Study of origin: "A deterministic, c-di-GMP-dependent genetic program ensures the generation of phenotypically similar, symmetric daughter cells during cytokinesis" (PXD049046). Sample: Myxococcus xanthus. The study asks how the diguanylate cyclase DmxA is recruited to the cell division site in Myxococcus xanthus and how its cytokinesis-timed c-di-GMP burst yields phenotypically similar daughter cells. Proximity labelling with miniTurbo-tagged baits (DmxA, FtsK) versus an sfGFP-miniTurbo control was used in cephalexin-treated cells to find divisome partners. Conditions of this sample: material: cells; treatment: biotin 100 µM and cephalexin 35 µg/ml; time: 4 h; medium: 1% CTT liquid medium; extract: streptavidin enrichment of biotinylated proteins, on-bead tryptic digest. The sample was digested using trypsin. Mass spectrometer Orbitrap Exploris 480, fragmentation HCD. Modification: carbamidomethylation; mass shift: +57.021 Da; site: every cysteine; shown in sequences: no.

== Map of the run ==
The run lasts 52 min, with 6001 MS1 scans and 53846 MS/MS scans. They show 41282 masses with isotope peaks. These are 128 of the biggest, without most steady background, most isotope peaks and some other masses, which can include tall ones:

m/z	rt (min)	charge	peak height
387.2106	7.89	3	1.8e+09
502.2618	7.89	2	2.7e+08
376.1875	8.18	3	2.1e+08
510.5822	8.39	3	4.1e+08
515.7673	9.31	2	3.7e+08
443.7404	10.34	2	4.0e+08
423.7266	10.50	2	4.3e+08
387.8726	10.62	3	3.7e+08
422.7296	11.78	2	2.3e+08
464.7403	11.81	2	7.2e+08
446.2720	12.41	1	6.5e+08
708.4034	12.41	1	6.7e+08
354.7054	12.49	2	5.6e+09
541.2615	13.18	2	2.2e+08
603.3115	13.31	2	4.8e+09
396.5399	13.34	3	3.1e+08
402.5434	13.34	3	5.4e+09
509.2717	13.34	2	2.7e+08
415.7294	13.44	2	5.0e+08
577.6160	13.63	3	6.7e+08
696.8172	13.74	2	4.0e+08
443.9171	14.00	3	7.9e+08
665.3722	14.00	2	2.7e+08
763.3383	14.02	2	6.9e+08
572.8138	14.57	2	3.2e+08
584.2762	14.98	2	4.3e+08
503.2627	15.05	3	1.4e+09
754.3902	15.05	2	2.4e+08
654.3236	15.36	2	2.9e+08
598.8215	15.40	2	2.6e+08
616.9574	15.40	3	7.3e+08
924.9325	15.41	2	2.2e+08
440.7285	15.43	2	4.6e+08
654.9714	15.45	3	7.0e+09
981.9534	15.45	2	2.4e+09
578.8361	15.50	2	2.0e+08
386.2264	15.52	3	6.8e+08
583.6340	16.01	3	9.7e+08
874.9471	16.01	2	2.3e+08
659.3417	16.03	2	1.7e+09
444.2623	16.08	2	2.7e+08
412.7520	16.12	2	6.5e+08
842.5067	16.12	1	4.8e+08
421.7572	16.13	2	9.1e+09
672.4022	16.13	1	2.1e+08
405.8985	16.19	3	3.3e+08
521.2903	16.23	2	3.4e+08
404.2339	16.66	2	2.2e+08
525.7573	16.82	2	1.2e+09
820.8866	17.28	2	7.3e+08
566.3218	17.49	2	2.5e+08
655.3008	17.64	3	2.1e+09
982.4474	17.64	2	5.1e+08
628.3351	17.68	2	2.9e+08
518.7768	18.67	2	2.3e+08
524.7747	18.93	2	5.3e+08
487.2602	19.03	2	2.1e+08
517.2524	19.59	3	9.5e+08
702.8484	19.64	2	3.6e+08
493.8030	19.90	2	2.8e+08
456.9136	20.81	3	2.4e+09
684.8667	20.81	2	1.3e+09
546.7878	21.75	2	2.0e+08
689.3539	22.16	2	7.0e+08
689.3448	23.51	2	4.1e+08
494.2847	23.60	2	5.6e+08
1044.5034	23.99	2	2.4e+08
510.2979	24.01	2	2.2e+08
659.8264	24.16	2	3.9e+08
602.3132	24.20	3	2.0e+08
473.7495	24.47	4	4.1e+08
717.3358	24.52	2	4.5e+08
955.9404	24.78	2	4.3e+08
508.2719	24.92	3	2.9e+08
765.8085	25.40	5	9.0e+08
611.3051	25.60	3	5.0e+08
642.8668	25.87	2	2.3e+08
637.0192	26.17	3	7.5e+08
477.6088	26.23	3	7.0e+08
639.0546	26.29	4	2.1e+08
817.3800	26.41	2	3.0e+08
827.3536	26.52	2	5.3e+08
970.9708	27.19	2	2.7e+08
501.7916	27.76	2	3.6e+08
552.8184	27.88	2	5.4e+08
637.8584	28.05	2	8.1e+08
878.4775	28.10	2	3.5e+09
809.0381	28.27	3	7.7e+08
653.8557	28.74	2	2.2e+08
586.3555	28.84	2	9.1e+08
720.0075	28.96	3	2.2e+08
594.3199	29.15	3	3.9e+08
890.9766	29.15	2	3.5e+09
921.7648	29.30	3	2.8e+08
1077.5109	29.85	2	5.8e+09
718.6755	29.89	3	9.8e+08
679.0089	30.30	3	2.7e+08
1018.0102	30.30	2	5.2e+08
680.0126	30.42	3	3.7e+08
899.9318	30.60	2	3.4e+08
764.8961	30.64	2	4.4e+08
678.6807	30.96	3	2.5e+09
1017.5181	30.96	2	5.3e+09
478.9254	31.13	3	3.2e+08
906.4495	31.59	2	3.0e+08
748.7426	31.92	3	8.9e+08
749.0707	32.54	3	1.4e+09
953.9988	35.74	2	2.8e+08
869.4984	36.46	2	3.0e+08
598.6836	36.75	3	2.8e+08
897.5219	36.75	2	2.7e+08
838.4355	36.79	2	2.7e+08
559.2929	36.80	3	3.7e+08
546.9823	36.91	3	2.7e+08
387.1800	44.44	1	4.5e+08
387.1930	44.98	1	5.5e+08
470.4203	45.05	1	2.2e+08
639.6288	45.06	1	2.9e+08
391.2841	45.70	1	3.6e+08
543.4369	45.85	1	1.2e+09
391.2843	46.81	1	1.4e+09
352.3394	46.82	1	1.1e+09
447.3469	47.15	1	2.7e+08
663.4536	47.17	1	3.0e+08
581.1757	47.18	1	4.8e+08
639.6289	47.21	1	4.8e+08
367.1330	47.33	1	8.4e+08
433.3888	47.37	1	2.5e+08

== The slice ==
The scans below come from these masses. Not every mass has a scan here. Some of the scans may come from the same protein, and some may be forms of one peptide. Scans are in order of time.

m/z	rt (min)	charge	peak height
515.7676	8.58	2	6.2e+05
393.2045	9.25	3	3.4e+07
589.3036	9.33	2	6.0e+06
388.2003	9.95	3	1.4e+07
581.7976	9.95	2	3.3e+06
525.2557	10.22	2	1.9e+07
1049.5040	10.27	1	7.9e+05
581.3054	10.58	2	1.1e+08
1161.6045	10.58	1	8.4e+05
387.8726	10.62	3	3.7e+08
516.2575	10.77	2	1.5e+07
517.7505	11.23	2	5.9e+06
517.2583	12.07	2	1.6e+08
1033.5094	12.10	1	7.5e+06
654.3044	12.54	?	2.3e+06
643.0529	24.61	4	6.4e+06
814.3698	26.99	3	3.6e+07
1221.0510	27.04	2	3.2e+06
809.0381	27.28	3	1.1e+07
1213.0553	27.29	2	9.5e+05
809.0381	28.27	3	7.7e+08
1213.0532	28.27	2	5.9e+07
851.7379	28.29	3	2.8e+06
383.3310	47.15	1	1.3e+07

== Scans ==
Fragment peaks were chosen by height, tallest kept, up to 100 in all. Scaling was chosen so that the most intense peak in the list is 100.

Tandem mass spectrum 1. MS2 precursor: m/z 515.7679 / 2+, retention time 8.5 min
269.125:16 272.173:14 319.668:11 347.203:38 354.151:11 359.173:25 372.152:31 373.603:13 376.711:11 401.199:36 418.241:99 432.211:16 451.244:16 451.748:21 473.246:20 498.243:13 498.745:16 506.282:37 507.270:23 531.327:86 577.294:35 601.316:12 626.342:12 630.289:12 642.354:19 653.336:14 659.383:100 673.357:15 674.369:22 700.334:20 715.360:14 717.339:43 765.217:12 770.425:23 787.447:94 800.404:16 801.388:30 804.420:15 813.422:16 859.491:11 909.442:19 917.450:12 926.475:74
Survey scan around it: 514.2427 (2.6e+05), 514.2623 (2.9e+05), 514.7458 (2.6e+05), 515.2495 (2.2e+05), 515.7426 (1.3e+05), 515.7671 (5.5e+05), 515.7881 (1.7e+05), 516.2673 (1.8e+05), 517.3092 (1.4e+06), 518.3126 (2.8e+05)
Candidates:
* NEQQLATAR: 0.99
Source protein: PspA/IM30 family protein (HNV28_16250, A0A7Y4HL97)
Marked peaks:
347.203: y(3)
418.241: y(4)
531.327: y(5)
659.383: y(6)
787.447: y(7)
372.152: b(3)
642.354: y(6)-NH3
770.425: y(7)-NH3

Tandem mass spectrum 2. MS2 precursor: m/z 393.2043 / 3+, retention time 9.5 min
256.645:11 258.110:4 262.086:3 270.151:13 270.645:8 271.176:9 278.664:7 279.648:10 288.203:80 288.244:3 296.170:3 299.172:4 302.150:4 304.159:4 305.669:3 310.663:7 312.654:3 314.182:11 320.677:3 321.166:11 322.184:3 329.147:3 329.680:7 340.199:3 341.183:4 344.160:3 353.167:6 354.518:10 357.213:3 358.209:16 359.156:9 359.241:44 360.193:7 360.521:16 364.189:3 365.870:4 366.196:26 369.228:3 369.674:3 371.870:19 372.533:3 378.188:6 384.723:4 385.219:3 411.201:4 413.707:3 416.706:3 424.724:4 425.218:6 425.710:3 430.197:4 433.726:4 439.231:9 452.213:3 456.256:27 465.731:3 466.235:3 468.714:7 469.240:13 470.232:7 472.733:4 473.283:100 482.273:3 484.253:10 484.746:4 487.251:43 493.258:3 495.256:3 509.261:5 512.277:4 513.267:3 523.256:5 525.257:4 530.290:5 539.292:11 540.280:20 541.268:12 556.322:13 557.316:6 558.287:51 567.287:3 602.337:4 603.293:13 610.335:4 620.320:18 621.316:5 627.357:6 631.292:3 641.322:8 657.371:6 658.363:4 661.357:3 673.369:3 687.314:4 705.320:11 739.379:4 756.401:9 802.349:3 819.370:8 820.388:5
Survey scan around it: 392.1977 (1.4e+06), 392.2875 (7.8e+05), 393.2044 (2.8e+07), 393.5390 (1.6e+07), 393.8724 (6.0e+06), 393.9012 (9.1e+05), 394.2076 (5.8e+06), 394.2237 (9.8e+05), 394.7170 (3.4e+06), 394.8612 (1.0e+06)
Candidates:
* KTQEAM(+15.99)NAIR: 0.99
Source protein: PspA/IM30 family protein (HNV28_16250, A0A7Y4HL97)
Marked peaks:
288.203: y(2)
359.241: y(3)
473.283: y(4)
620.320: y(5)
310.663: y(5)++
525.257: y(9)++
358.209: b(3)
487.251: b(4)
558.287: b(5)
279.648: b(5)++
705.320: b(6)
353.167: b(6)++
819.370: b(7)
271.176: y(2)-NH3
456.256: y(4)-NH3
556.322: y(5)-CH4SO
603.293: y(5)-NH3
278.664: y(5)-CH4SO++
302.150: y(5)-NH3++
627.357: y(6)-CH4SO
756.401: y(7)-CH4SO
465.731: y(8)-H2O++
493.258: y(9)-CH4SO++
340.199: b(3)-H2O
341.183: b(3)-NH3
469.240: b(4)-H2O
540.280: b(5)-H2O
541.268: b(5)-NH3
270.645: b(5)-H2O++
641.322: b(6)-CH4SO
687.314: b(6)-H2O
344.160: b(6)-H2O++
802.349: b(7)-NH3
530.290: a(5)
371.870: p-CH4SO+++
258.110: internal QE
262.086: internal M(+15.99)N
299.172: internal NAI
329.147: internal QEA
359.156: internal TQE
466.235: y(8)-H2O++ M+1

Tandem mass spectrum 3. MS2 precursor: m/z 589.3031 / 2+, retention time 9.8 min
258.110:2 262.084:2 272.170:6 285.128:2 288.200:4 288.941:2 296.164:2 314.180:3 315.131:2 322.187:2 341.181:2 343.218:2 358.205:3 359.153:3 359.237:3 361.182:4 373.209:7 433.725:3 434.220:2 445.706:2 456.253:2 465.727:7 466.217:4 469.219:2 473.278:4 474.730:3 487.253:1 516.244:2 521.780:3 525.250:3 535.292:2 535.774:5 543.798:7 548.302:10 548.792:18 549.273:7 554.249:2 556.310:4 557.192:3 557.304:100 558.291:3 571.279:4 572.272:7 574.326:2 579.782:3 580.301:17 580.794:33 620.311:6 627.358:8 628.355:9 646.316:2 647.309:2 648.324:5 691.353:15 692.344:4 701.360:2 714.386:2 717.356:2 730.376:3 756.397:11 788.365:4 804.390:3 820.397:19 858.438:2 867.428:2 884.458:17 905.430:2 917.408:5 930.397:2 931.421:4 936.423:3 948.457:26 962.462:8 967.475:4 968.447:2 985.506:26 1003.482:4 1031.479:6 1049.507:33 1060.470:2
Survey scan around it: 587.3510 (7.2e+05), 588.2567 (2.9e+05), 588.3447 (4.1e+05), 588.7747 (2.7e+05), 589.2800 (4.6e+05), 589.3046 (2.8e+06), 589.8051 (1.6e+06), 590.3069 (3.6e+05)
Same neutral mass as scan 2, in a different charge state and at about the same time. The peaks in common include that scan's b(3), b(4), b(5), y(2), y(3), y(4), y(5) and y(9)++.
Candidates:
* KTQEAM(+15.99)NAIR: 0.99
Source protein: PspA/IM30 family protein (HNV28_16250, A0A7Y4HL97)
Marked peaks:
288.200: y(2)
359.237: y(3)
473.278: y(4)
620.311: y(5)
691.353: y(6)
820.397: y(7)
948.457: y(8)
474.730: y(8)++
1049.507: y(9)
525.250: y(9)++
358.205: b(3)
487.253: b(4)
558.291: b(5)
445.706: b(8)++
1003.482: b(9)
456.253: y(4)-NH3
627.358: y(6)-CH4SO
756.397: y(7)-CH4SO
884.458: y(8)-CH4SO
931.421: y(8)-NH3
465.727: y(8)-H2O++
466.217: y(8)-NH3++
985.506: y(9)-CH4SO
1031.479: y(9)-H2O
516.244: y(9)-H2O++
341.181: b(3)-NH3
557.304: p-CH4SO++
580.301: p-H2O++
580.794: p-NH3++
359.153: internal TQE
Likely co-fragmented peptide: SQGTSAAAMPEK (2+), giving y(3) 373.209, y(6) 646.316, y(7) 717.356, y(8) 804.390, y(9) 905.430, y(10) 962.462

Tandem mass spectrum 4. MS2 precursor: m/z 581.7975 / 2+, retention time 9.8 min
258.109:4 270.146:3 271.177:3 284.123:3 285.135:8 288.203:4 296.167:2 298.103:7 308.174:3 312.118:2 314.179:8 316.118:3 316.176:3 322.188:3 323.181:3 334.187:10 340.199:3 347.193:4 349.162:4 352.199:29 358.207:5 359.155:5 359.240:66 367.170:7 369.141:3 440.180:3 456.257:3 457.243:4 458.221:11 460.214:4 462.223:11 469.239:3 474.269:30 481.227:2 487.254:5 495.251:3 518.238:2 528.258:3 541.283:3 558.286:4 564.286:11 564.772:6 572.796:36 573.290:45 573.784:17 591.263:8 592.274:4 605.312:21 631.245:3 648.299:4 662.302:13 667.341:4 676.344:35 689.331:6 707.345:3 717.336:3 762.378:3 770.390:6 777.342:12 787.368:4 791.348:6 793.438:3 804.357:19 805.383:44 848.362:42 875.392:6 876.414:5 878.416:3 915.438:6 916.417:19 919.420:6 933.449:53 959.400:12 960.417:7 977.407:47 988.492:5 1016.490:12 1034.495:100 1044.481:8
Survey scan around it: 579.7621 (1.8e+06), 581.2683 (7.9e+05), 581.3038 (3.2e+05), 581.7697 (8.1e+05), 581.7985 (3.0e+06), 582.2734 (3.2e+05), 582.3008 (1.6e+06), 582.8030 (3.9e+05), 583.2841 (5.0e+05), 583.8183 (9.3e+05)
Compared with scan 2, the neutral mass is about 15.01 Da lighter. Recurring here: scan 2's b(3), b(4), b(5), y(2) and y(3). Shifted by that mass: that scan's b(7) to 804.357, y(5) to 605.312.
Candidates:
* KTQEAMN(+0.98)AIR: 0.99
Source protein: PspA/IM30 family protein (HNV28_16250, A0A7Y4HL97)
Marked peaks:
288.203: y(2)
359.240: y(3)
474.269: y(4)
605.312: y(5)
676.344: y(6)
805.383: y(7)
933.449: y(8)
1034.495: y(9)
358.207: b(3)
487.254: b(4)
558.286: b(5)
689.331: b(6)
804.357: b(7)
875.392: b(8)
988.492: b(9)
271.177: y(2)-NH3
456.257: y(4)-H2O
457.243: y(4)-NH3
787.368: y(7)-H2O
915.438: y(8)-H2O
916.417: y(8)-NH3
458.221: y(8)-H2O++
1016.490: y(9)-H2O
340.199: b(3)-H2O
469.239: b(4)-H2O
572.796: p-H2O++
573.290: p-NH3++
258.109: internal QE
359.155: internal TQE

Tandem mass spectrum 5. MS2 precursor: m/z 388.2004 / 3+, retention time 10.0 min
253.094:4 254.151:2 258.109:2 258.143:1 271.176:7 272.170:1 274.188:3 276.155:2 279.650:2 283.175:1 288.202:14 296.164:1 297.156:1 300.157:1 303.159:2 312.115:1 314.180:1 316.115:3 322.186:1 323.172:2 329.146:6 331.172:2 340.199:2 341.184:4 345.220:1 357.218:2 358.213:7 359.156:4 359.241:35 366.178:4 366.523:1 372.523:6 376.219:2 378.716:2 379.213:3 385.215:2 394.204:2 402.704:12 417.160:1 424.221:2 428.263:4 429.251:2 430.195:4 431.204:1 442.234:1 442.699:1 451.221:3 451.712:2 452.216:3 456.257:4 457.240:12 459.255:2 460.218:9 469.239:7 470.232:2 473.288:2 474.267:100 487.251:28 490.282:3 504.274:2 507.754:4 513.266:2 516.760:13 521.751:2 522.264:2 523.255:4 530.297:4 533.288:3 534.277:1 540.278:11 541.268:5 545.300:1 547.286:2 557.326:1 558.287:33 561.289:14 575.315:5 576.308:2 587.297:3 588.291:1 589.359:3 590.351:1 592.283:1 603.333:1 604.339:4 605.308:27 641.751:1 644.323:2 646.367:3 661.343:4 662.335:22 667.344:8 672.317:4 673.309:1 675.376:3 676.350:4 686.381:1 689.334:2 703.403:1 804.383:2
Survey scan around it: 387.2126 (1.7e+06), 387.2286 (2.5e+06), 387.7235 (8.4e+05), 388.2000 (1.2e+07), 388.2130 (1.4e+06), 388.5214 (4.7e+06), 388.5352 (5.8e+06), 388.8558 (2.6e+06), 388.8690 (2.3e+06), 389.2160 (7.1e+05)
Same neutral mass as scan 4, at another charge and at about the same time. Recurring here: that scan's b(4), b(5), b(6), y(2), y(3), y(4), y(5) and y(6).
Candidates:
* KTQEAMN(+0.98)AIR: 0.99
Source protein: PspA/IM30 family protein (HNV28_16250, A0A7Y4HL97)
Marked peaks:
288.202: y(2)
359.241: y(3)
474.267: y(4)
605.308: y(5)
303.159: y(5)++
676.350: y(6)
358.213: b(3)
487.251: b(4)
558.287: b(5)
279.650: b(5)++
689.334: b(6)
271.176: y(2)-NH3
456.257: y(4)-H2O
457.240: y(4)-NH3
588.291: y(5)-NH3
340.199: b(3)-H2O
341.184: b(3)-NH3
469.239: b(4)-H2O
470.232: b(4)-NH3
540.278: b(5)-H2O
541.268: b(5)-NH3
459.255: a(4)
530.297: a(5)
258.109: internal QE
300.157: internal N(+0.98)AI
329.146: internal QEA
359.156: internal TQE
430.195: internal TQEA

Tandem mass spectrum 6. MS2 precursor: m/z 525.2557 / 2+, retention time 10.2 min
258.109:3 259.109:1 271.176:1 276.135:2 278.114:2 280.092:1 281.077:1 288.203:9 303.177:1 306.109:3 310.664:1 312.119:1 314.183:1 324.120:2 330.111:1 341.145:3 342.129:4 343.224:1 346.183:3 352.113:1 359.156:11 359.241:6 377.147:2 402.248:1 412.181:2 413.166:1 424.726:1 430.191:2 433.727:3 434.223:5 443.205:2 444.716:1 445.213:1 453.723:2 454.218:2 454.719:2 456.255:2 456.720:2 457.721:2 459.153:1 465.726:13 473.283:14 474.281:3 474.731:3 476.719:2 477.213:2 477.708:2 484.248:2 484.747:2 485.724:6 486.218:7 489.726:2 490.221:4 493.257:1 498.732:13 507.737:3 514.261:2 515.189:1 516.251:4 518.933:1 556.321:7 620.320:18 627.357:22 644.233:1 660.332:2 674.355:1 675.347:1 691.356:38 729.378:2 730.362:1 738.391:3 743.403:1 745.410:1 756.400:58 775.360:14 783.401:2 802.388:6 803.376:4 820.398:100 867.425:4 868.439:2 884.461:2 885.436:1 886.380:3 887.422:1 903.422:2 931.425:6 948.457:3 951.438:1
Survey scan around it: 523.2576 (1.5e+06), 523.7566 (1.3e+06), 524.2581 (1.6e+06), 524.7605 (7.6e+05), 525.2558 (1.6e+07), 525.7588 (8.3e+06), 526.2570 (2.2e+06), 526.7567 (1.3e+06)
Against scan 2, this peptide measures about 128.09 Da lighter. Shared peaks include that scan's y(2), y(3), y(4), y(5) and y(5)++. Shifted by that mass: that scan's b(4) to 359.156 (b(3) here), b(5) to 430.191 (b(4) here).
Candidates:
* TQEAM(+15.99)NAIR: 0.99
Source protein: PspA/IM30 family protein (HNV28_16250, A0A7Y4HL97)
Marked peaks:
288.203: y(2)
359.241: y(3)
473.283: y(4)
620.320: y(5)
310.664: y(5)++
691.356: y(6)
346.183: y(6)++
820.398: y(7)
948.457: y(8)
474.731: y(8)++
359.156: b(3)
430.191: b(4)
271.176: y(2)-NH3
456.255: y(4)-NH3
556.321: y(5)-CH4SO
627.357: y(6)-CH4SO
314.183: y(6)-CH4SO++
756.400: y(7)-CH4SO
802.388: y(7)-H2O
803.376: y(7)-NH3
884.461: y(8)-CH4SO
931.425: y(8)-NH3
465.726: y(8)-H2O++
341.145: b(3)-H2O
342.129: b(3)-NH3
412.181: b(4)-H2O
413.166: b(4)-NH3
493.257: p-CH4SO++
516.251: p-H2O++
258.109: internal QE

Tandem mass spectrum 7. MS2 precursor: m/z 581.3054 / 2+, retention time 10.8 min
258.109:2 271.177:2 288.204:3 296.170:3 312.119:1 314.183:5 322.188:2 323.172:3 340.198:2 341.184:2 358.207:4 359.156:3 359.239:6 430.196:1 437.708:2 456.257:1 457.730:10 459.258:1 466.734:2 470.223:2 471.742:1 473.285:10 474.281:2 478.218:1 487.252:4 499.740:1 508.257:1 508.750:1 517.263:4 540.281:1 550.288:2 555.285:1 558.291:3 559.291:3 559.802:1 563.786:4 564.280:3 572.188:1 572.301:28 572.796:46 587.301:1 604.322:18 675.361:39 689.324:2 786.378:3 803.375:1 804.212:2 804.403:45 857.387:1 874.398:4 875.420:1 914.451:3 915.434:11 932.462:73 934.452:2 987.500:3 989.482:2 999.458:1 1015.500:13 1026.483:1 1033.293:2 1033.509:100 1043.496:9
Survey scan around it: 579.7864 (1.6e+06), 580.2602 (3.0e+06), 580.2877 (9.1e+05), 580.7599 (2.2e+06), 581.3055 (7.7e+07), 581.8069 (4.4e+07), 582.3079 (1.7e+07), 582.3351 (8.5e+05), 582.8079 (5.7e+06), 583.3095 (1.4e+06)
Relative to scan 5, this peptide measures about 0.98 Da lighter. Recurring here: scan 5's b(3), b(4), b(5), b(6), y(2) and y(3). Moved by the same mass: that scan's y(4) to 473.285, y(5) to 604.322, y(6) to 675.361.
Candidates:
* KTQEAMNAIR: 0.99
Source protein: PspA/IM30 family protein (HNV28_16250, A0A7Y4HL97)
Marked peaks:
288.204: y(2)
359.239: y(3)
473.285: y(4)
604.322: y(5)
675.361: y(6)
804.403: y(7)
932.462: y(8)
466.734: y(8)++
1033.509: y(9)
517.263: y(9)++
358.207: b(3)
487.252: b(4)
558.291: b(5)
689.324: b(6)
803.375: b(7)
874.398: b(8)
437.708: b(8)++
987.500: b(9)
271.177: y(2)-NH3
456.257: y(4)-NH3
587.301: y(5)-NH3
914.451: y(8)-H2O
915.434: y(8)-NH3
457.730: y(8)-H2O++
1015.500: y(9)-H2O
508.257: y(9)-H2O++
508.750: y(9)-NH3++
340.198: b(3)-H2O
341.184: b(3)-NH3
470.223: b(4)-NH3
540.281: b(5)-H2O
857.387: b(8)-NH3
459.258: a(4)
572.301: p-H2O++
572.796: p-NH3++
258.109: internal QE
359.156: internal TQE
430.196: internal TQEA

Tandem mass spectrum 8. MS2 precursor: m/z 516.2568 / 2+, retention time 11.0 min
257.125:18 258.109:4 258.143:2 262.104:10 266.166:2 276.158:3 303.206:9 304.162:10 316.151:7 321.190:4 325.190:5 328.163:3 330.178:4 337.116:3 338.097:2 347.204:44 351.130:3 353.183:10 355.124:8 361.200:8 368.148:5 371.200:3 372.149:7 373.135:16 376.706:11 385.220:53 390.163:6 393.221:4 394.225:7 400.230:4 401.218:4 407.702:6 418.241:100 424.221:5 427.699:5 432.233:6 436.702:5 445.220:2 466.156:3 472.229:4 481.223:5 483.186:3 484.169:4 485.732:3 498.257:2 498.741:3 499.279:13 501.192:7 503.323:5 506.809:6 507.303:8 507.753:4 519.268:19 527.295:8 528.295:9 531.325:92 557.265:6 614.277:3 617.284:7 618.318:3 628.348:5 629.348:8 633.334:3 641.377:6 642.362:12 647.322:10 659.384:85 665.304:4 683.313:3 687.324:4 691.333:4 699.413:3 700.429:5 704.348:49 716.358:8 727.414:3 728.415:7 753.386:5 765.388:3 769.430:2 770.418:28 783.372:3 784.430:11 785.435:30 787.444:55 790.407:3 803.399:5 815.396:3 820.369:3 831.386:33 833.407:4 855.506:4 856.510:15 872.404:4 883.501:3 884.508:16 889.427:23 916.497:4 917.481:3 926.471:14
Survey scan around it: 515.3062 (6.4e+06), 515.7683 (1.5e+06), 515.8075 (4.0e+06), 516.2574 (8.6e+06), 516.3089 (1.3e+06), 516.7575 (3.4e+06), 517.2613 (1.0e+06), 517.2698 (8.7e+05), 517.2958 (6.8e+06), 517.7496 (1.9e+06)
Compared with scan 1, the neutral mass is about 0.98 Da heavier. Recurring here: scan 1's y(3), y(4), y(5), y(6) and y(7). Shifted by that mass: that scan's b(3) to 373.135.
Candidates:
* N(+0.98)EQQLATAR: 0.98
Source protein: PspA/IM30 family protein (HNV28_16250, A0A7Y4HL97)
Marked peaks:
347.204: y(3)
418.241: y(4)
531.325: y(5)
266.166: y(5)++
659.384: y(6)
787.444: y(7)
394.225: y(7)++
373.135: b(3)
501.192: b(4)
614.277: b(5)
330.178: y(3)-NH3
400.230: y(4)-H2O
401.218: y(4)-NH3
641.377: y(6)-H2O
642.362: y(6)-NH3
321.190: y(6)-H2O++
769.430: y(7)-H2O
770.418: y(7)-NH3
385.220: y(7)-H2O++
355.124: b(3)-H2O
483.186: b(4)-H2O
484.169: b(4)-NH3
257.125: internal QQ
258.109: internal EQ

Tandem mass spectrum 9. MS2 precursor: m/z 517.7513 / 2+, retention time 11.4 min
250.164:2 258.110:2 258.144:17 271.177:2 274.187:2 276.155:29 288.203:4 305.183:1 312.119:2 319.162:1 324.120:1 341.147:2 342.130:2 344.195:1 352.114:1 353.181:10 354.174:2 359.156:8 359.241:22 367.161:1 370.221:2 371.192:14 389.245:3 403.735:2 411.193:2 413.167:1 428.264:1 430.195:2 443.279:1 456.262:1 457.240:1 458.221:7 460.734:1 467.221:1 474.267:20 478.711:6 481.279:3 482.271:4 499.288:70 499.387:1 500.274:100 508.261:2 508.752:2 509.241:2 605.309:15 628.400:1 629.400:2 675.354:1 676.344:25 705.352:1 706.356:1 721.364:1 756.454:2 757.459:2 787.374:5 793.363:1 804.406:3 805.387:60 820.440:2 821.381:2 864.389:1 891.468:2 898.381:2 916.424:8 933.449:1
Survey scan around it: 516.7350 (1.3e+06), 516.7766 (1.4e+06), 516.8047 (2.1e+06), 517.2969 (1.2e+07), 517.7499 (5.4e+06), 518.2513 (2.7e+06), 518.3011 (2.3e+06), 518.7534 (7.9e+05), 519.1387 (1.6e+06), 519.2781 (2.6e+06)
Against scan 5, this peptide measures about 128.09 Da lighter. The peaks in common include that scan's y(2), y(3), y(4), y(5) and y(6). Moved by the same mass: scan 5's b(4) to 359.156 (b(3) here), b(5) to 430.195 (b(4) here).
Candidates:
* TQEAMN(+0.98)AIR: 0.99
Source protein: PspA/IM30 family protein (HNV28_16250, A0A7Y4HL97)
Marked peaks:
288.203: y(2)
359.241: y(3)
474.267: y(4)
605.309: y(5)
676.344: y(6)
805.387: y(7)
933.449: y(8)
359.156: b(3)
430.195: b(4)
271.177: y(2)-NH3
457.240: y(4)-NH3
787.374: y(7)-H2O
916.424: y(8)-NH3
458.221: y(8)-H2O++
341.147: b(3)-H2O
342.130: b(3)-NH3
413.167: b(4)-NH3
509.241: p-NH3++

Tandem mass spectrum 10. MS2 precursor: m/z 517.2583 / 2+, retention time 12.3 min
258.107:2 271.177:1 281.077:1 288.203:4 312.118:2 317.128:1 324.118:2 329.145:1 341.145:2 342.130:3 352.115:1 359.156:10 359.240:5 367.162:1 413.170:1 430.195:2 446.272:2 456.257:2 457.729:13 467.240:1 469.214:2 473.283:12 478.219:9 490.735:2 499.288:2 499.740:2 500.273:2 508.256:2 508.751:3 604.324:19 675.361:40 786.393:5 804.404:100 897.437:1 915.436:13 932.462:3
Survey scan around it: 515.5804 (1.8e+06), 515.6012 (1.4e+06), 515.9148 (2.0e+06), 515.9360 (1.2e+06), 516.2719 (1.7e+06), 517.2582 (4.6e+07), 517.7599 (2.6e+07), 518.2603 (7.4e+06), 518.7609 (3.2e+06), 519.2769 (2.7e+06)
Relative to scan 9, this peptide measures about 0.99 Da lighter. The peaks in common include that scan's b(3), b(4), y(2) and y(3). Shifted by that mass: that scan's y(4) to 473.283, y(5) to 604.324, y(6) to 675.361, y(7) to 804.404, y(8) to 932.462.
Candidates:
* TQEAMNAIR: 0.99
Source protein: PspA/IM30 family protein (HNV28_16250, A0A7Y4HL97)
Marked peaks:
288.203: y(2)
359.240: y(3)
473.283: y(4)
604.324: y(5)
675.361: y(6)
804.404: y(7)
932.462: y(8)
359.156: b(3)
430.195: b(4)
271.177: y(2)-NH3
456.257: y(4)-NH3
786.393: y(7)-H2O
915.436: y(8)-NH3
457.729: y(8)-H2O++
341.145: b(3)-H2O
342.130: b(3)-NH3
413.170: b(4)-NH3
508.256: p-H2O++
508.751: p-NH3++
258.107: internal QE
317.128: internal AMN
329.145: internal QEA

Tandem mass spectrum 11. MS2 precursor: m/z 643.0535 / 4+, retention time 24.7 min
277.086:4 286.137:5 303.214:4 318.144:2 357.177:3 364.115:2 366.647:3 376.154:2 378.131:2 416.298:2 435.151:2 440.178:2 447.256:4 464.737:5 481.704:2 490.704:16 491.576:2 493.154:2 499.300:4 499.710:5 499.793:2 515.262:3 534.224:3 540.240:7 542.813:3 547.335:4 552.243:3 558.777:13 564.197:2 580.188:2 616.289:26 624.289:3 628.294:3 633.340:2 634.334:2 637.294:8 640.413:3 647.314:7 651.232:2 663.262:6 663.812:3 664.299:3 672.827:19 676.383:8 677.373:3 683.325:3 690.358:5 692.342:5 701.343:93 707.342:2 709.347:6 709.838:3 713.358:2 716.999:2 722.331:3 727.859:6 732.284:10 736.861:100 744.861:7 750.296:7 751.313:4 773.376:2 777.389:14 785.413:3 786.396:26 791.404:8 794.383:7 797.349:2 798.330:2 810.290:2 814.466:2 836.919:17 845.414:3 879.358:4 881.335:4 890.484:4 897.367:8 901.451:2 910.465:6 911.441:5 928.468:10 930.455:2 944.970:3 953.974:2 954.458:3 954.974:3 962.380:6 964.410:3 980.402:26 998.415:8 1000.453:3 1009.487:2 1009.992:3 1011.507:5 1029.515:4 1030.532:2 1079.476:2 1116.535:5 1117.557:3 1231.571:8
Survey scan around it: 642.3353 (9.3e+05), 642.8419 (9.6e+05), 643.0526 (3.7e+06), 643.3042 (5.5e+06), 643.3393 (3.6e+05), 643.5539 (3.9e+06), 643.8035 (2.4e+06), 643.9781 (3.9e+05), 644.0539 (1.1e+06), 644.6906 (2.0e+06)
Candidates:
* VADTM(+15.99)ESFTVAGIDSTHDEMLRK: 0.99
Source protein: PspA/IM30 family protein (HNV28_16250, A0A7Y4HL97)
Marked peaks:
303.214: y(2)
416.298: y(3)
547.335: y(4)
676.383: y(5)
791.404: y(6)
928.468: y(7)
464.737: y(7)++
1029.515: y(8)
515.262: y(8)++
1116.535: y(9)
558.777: y(9)++
1231.571: y(10)
616.289: y(10)++
672.827: y(11)++
701.343: y(12)++
736.861: y(13)++
491.576: y(13)+++
786.396: y(14)++
836.919: y(15)++
953.974: y(17)++
286.137: b(3)
534.224: b(5)
663.262: b(6)
750.296: b(7)
897.367: b(8)
998.415: b(9)
911.441: y(7)-NH3
1011.507: y(8)-H2O
692.342: y(12)-H2O++
727.859: y(13)-H2O++
777.389: y(14)-H2O++
901.451: y(16)-H2O++
944.970: y(17)-H2O++
1009.487: y(18)-H2O++
732.284: b(7)-H2O
879.358: b(8)-H2O
980.402: b(9)-H2O
1079.476: b(10)-H2O
277.086: internal M(+15.99)E
357.177: internal AGID
364.115: internal DTM(+15.99)
378.131: internal TM(+15.99)E
435.151: internal ADTM(+15.99)
1009.992: y(18)-H2O++ M+1

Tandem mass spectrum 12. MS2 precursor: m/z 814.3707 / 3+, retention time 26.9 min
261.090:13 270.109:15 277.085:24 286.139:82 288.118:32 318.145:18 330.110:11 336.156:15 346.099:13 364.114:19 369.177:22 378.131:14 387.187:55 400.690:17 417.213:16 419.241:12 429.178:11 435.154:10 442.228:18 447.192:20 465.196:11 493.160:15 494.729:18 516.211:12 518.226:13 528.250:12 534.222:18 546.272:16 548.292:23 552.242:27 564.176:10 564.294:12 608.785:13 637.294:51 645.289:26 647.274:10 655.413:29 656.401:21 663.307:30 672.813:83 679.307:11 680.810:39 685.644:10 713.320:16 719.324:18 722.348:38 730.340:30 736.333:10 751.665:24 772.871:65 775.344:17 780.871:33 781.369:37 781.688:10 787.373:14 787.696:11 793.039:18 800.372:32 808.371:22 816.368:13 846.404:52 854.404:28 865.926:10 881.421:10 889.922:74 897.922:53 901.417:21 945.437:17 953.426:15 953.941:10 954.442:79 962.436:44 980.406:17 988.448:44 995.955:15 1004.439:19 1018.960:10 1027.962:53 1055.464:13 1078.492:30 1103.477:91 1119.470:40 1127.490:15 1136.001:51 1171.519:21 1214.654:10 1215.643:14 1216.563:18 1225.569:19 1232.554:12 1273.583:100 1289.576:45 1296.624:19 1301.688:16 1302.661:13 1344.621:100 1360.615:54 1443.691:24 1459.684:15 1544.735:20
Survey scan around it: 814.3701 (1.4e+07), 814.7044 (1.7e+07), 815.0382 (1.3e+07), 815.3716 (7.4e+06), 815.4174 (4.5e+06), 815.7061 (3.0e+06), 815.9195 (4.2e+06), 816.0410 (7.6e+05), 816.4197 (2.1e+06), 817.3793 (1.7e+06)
Compared with scan 11, the neutral mass is about 128.09 Da lighter. Shared peaks include that scan's b(3) and b(5). Moved by the same mass, divided by the ion's charge: that scan's y(4) to 419.241 (y(3) here), y(6) to 663.307 (y(5) here), y(7) to 800.372 (y(6) here), y(7)++ to 400.690 (y(6)++ here), y(8) to 901.417 (y(7) here).
Candidates:
* VADTM(+15.99)ESFTVAGIDSTHDEMLR: 0.99
Source protein: PspA/IM30 family protein (HNV28_16250, A0A7Y4HL97)
Marked peaks:
419.241: y(3)
663.307: y(5)
800.372: y(6)
400.690: y(6)++
901.417: y(7)
988.448: y(8)
494.729: y(8)++
1103.477: y(9)
552.242: y(9)++
1216.563: y(10)
608.785: y(10)++
1273.583: y(11)
637.294: y(11)++
1344.621: y(12)
672.813: y(12)++
1443.691: y(13)
722.348: y(13)++
1544.735: y(14)
772.871: y(14)++
846.404: y(15)++
889.922: y(16)++
954.442: y(17)++
1027.962: y(18)++
1078.492: y(19)++
719.324: y(19)+++
1136.001: y(20)++
1171.519: y(21)++
286.139: b(3)
387.187: b(4)
534.222: b(5)
945.437: y(17)-H2O++
995.955: y(18)-CH4SO++
1018.960: y(18)-H2O++
1127.490: y(20)-NH3++
369.177: b(4)-H2O
516.211: b(5)-H2O
980.406: b(9)-H2O
793.039: p-CH4SO+++
808.371: p-H2O+++
261.090: internal EM
270.109: internal ADT-H2O
277.085: internal M(+15.99)E
288.118: internal ADT
318.145: internal SFT-H2O
336.156: internal SFT
364.114: internal DTM(+15.99)
378.131: internal TM(+15.99)E
435.154: internal ADTM(+15.99)
465.196: internal ESFT
493.160: internal DTM(+15.99)E

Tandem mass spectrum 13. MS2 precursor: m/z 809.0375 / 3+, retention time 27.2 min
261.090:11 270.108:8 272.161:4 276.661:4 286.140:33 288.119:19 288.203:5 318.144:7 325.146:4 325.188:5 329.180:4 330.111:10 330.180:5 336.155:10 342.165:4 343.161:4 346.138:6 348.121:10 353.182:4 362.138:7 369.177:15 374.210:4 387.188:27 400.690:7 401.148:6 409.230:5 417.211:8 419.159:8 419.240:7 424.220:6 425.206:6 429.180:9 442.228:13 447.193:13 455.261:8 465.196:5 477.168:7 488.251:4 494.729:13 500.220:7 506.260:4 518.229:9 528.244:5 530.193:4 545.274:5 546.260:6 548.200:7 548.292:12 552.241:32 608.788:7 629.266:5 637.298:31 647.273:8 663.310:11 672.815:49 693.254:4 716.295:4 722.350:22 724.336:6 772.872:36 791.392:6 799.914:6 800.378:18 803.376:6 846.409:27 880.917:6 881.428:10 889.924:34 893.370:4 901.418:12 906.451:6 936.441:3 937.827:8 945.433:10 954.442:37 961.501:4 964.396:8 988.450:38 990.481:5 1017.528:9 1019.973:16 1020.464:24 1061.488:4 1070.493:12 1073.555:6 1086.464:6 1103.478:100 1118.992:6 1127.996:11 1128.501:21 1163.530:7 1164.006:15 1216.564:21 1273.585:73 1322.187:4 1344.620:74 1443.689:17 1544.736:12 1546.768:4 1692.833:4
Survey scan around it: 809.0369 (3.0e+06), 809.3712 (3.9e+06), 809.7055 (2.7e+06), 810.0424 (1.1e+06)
Compared with scan 12, the neutral mass is about 16.00 Da lighter. Recurring here: that scan's y(12)++, y(13), y(13)++, y(14), y(14)++, y(15)++, y(16)++ and y(17)++. Shifted by that mass, divided by the ion's charge: that scan's b(5) to 518.229, y(18)++ to 1019.973, y(19)++ to 1070.493, y(20)++ to 1127.996, y(21)++ to 1163.530.
Candidates:
* VADTMESFTVAGIDSTHDEMLR: 0.99
Source protein: PspA/IM30 family protein (HNV28_16250, A0A7Y4HL97)
Marked peaks:
288.203: y(2)
419.240: y(3)
548.292: y(4)
663.310: y(5)
800.378: y(6)
400.690: y(6)++
901.418: y(7)
988.450: y(8)
494.729: y(8)++
1103.478: y(9)
552.241: y(9)++
1216.564: y(10)
608.788: y(10)++
1273.585: y(11)
637.298: y(11)++
1344.620: y(12)
672.815: y(12)++
1443.689: y(13)
722.350: y(13)++
1544.736: y(14)
772.872: y(14)++
846.409: y(15)++
889.924: y(16)++
954.442: y(17)++
1019.973: y(18)++
1070.493: y(19)++
1127.996: y(20)++
1163.530: y(21)++
286.140: b(3)
387.188: b(4)
518.229: b(5)
647.273: b(6)
1086.464: y(9)-NH3
880.917: y(16)-H2O++
945.433: y(17)-H2O++
1061.488: y(19)-H2O++
1118.992: y(20)-H2O++
369.177: b(4)-H2O
500.220: b(5)-H2O
629.266: b(6)-H2O
716.295: b(7)-H2O
964.396: b(9)-H2O
261.090: internal ME
270.108: internal ADT-H2O
272.161: internal TVA
288.119: internal ADT
318.144: internal SFT-H2O
329.180: internal TVAG
330.111: internal DTM-H2O
336.155: internal SFT
348.121: internal DTM
362.138: internal TME
419.159: internal ADTM
465.196: internal ESFT
477.168: internal DTME
1128.501: y(20)++ M+1

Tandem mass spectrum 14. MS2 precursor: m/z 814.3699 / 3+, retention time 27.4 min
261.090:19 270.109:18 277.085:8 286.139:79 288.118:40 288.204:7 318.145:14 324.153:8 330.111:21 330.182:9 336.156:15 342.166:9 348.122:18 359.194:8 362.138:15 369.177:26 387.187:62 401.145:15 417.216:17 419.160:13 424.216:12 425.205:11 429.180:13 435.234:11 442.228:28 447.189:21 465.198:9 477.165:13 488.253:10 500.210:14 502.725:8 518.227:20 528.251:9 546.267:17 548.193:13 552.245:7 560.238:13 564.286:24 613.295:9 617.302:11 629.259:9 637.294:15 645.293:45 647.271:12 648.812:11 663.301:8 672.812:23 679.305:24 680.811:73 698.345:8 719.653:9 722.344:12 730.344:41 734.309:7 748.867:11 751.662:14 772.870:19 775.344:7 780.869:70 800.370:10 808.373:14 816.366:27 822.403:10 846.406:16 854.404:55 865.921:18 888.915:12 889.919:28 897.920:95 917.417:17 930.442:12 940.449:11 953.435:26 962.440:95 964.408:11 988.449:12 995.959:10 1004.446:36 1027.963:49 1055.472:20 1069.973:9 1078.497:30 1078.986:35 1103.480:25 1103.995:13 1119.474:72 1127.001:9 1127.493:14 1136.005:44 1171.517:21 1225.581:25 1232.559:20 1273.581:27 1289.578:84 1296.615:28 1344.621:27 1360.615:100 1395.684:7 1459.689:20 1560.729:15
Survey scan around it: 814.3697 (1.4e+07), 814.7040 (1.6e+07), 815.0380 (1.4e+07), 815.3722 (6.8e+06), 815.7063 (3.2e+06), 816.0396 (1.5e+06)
Same precursor as scan 12. A modification may sit on another residue here, which would move the fragments between the two sites. The peaks in common include scan 12's b(3), b(4), y(18)++, y(20)++ and y(21)++.
Candidates:
* VADTMESFTVAGIDSTHDEM(+15.99)LR: 0.99
Source protein: PspA/IM30 family protein (HNV28_16250, A0A7Y4HL97)
Marked peaks:
288.204: y(2)
435.234: y(3)
564.286: y(4)
679.305: y(5)
816.366: y(6)
917.417: y(7)
1004.446: y(8)
502.725: y(8)++
1119.474: y(9)
560.238: y(9)++
1232.559: y(10)
1289.578: y(11)
645.293: y(11)++
1360.615: y(12)
680.811: y(12)++
1459.689: y(13)
730.344: y(13)++
1560.729: y(14)
780.869: y(14)++
854.404: y(15)++
897.920: y(16)++
962.440: y(17)++
1027.963: y(18)++
1136.005: y(20)++
1171.517: y(21)++
286.139: b(3)
387.187: b(4)
518.227: b(5)
647.271: b(6)
734.309: b(7)
546.267: y(4)-H2O
940.449: y(8)-CH4SO
1055.472: y(9)-CH4SO
1225.581: y(11)-CH4SO
613.295: y(11)-CH4SO++
1296.615: y(12)-CH4SO
648.812: y(12)-CH4SO++
1395.684: y(13)-CH4SO
698.345: y(13)-CH4SO++
748.867: y(14)-CH4SO++
822.403: y(15)-CH4SO++
865.921: y(16)-CH4SO++
888.915: y(16)-H2O++
930.442: y(17)-CH4SO++
953.435: y(17)-H2O++
995.959: y(18)-CH4SO++
1069.973: y(19)-NH3++
1103.995: y(20)-CH4SO++
1127.001: y(20)-H2O++
1127.493: y(20)-NH3++
369.177: b(4)-H2O
629.259: b(6)-H2O
964.408: b(9)-H2O
359.194: a(4)
808.373: p-H2O+++
261.090: internal ME
270.109: internal ADT-H2O
277.085: internal EM(+15.99)
288.118: internal ADT
318.145: internal SFT-H2O
330.111: internal DTM-H2O
336.156: internal SFT
348.122: internal DTM
362.138: internal TME
419.160: internal ADTM
465.198: internal ESFT
477.165: internal DTME

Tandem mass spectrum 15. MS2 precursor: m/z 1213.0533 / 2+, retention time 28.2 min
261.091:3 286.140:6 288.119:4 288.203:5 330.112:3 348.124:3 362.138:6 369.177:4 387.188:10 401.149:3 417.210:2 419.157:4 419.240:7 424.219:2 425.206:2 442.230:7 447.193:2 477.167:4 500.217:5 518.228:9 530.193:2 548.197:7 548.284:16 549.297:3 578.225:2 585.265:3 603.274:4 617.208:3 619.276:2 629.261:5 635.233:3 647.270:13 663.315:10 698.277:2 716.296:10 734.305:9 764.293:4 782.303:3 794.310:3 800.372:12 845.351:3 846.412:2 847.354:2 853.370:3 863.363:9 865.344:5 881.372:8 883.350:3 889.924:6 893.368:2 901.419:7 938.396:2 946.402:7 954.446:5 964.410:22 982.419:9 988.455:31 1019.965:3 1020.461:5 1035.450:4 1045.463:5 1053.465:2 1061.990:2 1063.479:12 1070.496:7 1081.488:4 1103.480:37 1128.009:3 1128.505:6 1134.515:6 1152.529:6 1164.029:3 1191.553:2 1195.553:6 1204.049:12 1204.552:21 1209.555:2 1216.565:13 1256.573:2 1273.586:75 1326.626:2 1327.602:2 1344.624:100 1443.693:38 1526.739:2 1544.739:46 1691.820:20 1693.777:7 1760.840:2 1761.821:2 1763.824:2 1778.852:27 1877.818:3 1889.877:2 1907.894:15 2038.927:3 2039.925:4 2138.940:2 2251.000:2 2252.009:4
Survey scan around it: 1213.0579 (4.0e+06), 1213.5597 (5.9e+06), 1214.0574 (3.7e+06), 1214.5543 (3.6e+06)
The same neutral mass as scan 13, at another charge. Recurring here: scan 13's y(13), y(14), y(15)++, y(16)++, y(17)++, y(18)++, y(19)++ and y(20)++.
Candidates:
* VADTMESFTVAGIDSTHDEMLR: 0.99
Source protein: PspA/IM30 family protein (HNV28_16250, A0A7Y4HL97)
Marked peaks:
288.203: y(2)
419.240: y(3)
548.284: y(4)
663.315: y(5)
800.372: y(6)
901.419: y(7)
988.455: y(8)
1103.480: y(9)
1216.565: y(10)
1273.586: y(11)
1344.624: y(12)
1443.693: y(13)
1544.739: y(14)
1691.820: y(15)
846.412: y(15)++
1778.852: y(16)
889.924: y(16)++
1907.894: y(17)
954.446: y(17)++
2038.927: y(18)
1019.965: y(18)++
1070.496: y(19)++
1128.009: y(20)++
286.140: b(3)
387.188: b(4)
518.228: b(5)
647.270: b(6)
734.305: b(7)
881.372: b(8)
982.419: b(9)
1081.488: b(10)
1152.529: b(11)
1209.555: b(12)
1877.818: b(18)
2251.000: b(21)
1256.573: y(11)-NH3
1326.626: y(12)-H2O
1327.602: y(12)-NH3
1526.739: y(14)-H2O
1760.840: y(16)-H2O
1761.821: y(16)-NH3
1889.877: y(17)-H2O
369.177: b(4)-H2O
500.217: b(5)-H2O
629.261: b(6)-H2O
716.296: b(7)-H2O
863.363: b(8)-H2O
964.410: b(9)-H2O
1063.479: b(10)-H2O
1134.515: b(11)-H2O
619.276: a(6)
1204.049: p-H2O++
1204.552: p-NH3++
261.091: internal ME
288.119: internal ADT
330.112: internal DTM-H2O
348.124: internal DTM
362.138: internal TME
419.157: internal ADTM
477.167: internal DTME
1020.461: y(18)++ M+1
1128.505: y(20)++ M+1
2039.925: y(18) M+1
2252.009: b(21) M+1

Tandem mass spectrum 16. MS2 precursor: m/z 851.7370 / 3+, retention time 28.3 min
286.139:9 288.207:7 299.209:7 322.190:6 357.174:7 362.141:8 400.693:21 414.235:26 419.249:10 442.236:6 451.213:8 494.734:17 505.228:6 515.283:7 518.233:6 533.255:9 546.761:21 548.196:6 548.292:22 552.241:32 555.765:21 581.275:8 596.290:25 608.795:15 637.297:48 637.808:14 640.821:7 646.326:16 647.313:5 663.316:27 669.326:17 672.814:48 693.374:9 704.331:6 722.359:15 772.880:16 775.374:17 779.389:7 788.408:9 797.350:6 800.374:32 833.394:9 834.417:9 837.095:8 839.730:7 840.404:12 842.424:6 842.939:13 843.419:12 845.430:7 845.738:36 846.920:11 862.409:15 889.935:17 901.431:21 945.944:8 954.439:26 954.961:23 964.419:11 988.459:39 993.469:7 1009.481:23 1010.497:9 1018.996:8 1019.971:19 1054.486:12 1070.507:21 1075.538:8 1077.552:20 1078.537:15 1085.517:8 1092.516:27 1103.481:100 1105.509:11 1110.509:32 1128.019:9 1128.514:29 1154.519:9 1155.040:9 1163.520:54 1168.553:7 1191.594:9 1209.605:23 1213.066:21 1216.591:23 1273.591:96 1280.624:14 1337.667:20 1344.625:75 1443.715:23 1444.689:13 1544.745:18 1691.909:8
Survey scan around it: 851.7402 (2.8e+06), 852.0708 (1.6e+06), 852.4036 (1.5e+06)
Compared with scan 15, this peptide measures about 128.10 Da heavier. Recurring here: scan 15's y(12), y(13), y(14), y(16)++, y(17)++, y(18)++, y(19)++ and y(20)++. Moved by the same mass: that scan's b(3) to 414.235 (b(4) here), b(4) to 515.283 (b(5) here), b(5) to 646.326 (b(6) here), b(6) to 775.374 (b(7) here), b(7) to 862.409 (b(8) here).
Candidates:
* KVADTMESFTVAGIDSTHDEMLR: 0.99
Source protein: PspA/IM30 family protein (HNV28_16250, A0A7Y4HL97)
Marked peaks:
288.207: y(2)
419.249: y(3)
548.292: y(4)
663.316: y(5)
800.374: y(6)
400.693: y(6)++
901.431: y(7)
451.213: y(7)++
988.459: y(8)
494.734: y(8)++
1103.481: y(9)
552.241: y(9)++
1216.591: y(10)
608.795: y(10)++
1273.591: y(11)
637.297: y(11)++
1344.625: y(12)
672.814: y(12)++
1443.715: y(13)
722.359: y(13)++
1544.745: y(14)
772.880: y(14)++
889.935: y(16)++
954.439: y(17)++
1019.971: y(18)++
1070.507: y(19)++
1128.019: y(20)++
1163.520: y(21)++
1213.066: y(22)++
299.209: b(3)
414.235: b(4)
515.283: b(5)
646.326: b(6)
775.374: b(7)
862.409: b(8)
1009.481: b(9)
505.228: b(9)++
1110.509: b(10)
555.765: b(10)++
1209.605: b(11)
1280.624: b(12)
640.821: b(12)++
1337.667: b(13)
669.326: b(13)++
945.944: b(18)++
1154.519: y(21)-H2O++
1092.516: b(10)-H2O
546.761: b(10)-H2O++
1191.594: b(11)-H2O
596.290: b(11)-H2O++
845.738: p-H2O+++
286.139: internal VAD
362.141: internal TME

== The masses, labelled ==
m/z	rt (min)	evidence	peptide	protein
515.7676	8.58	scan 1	NEQQLATAR	PspA/IM30 family protein (A0A7Y4HL97)
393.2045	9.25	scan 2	KTQEAM(+15.99)NAIR	PspA/IM30 family protein (A0A7Y4HL97)
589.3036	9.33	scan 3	KTQEAM(+15.99)NAIR	PspA/IM30 family protein (A0A7Y4HL97)
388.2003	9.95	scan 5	KTQEAMN(+0.98)AIR	PspA/IM30 family protein (A0A7Y4HL97)
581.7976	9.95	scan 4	KTQEAMN(+0.98)AIR	PspA/IM30 family protein (A0A7Y4HL97)
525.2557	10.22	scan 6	TQEAM(+15.99)NAIR	PspA/IM30 family protein (A0A7Y4HL97)
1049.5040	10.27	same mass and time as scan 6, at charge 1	TQEAM(+15.99)NAIR	PspA/IM30 family protein (A0A7Y4HL97)
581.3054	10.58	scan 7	KTQEAMNAIR	PspA/IM30 family protein (A0A7Y4HL97)
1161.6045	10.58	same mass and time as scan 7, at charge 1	KTQEAMNAIR	PspA/IM30 family protein (A0A7Y4HL97)
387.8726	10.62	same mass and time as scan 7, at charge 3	KTQEAMNAIR	PspA/IM30 family protein (A0A7Y4HL97)
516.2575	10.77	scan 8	N(+0.98)EQQLATAR	PspA/IM30 family protein (A0A7Y4HL97)
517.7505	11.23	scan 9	TQEAMN(+0.98)AIR	PspA/IM30 family protein (A0A7Y4HL97)
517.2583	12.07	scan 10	TQEAMNAIR	PspA/IM30 family protein (A0A7Y4HL97)
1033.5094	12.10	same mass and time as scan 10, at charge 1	TQEAMNAIR	PspA/IM30 family protein (A0A7Y4HL97)
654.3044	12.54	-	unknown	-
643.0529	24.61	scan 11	VADTM(+15.99)ESFTVAGIDSTHDEMLRK	PspA/IM30 family protein (A0A7Y4HL97)
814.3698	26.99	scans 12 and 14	VADTMESFTVAGIDSTHDEM(+15.99)LR	PspA/IM30 family protein (A0A7Y4HL97)
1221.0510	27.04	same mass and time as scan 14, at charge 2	VADTMESFTVAGIDSTHDEM(+15.99)LR	PspA/IM30 family protein (A0A7Y4HL97)
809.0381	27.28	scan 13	VADTMESFTVAGIDSTHDEMLR	PspA/IM30 family protein (A0A7Y4HL97)
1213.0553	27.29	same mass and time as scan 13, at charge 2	VADTMESFTVAGIDSTHDEMLR	PspA/IM30 family protein (A0A7Y4HL97)
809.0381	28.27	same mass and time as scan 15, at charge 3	VADTMESFTVAGIDSTHDEMLR	PspA/IM30 family protein (A0A7Y4HL97)
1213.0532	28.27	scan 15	VADTMESFTVAGIDSTHDEMLR	PspA/IM30 family protein (A0A7Y4HL97)
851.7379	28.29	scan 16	KVADTMESFTVAGIDSTHDEMLR	PspA/IM30 family protein (A0A7Y4HL97)
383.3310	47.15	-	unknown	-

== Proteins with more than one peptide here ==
- Scans 1, 2, 3, 4, 5, 6, 7, 8, 9, 10, 11, 12, 13, 14, 15 and 16: 6 peptides of PspA/IM30 family protein (HNV28_16250, A0A7Y4HL97). These scans cover residues 102-110, 130-139 and 149-172 of its 245 residues.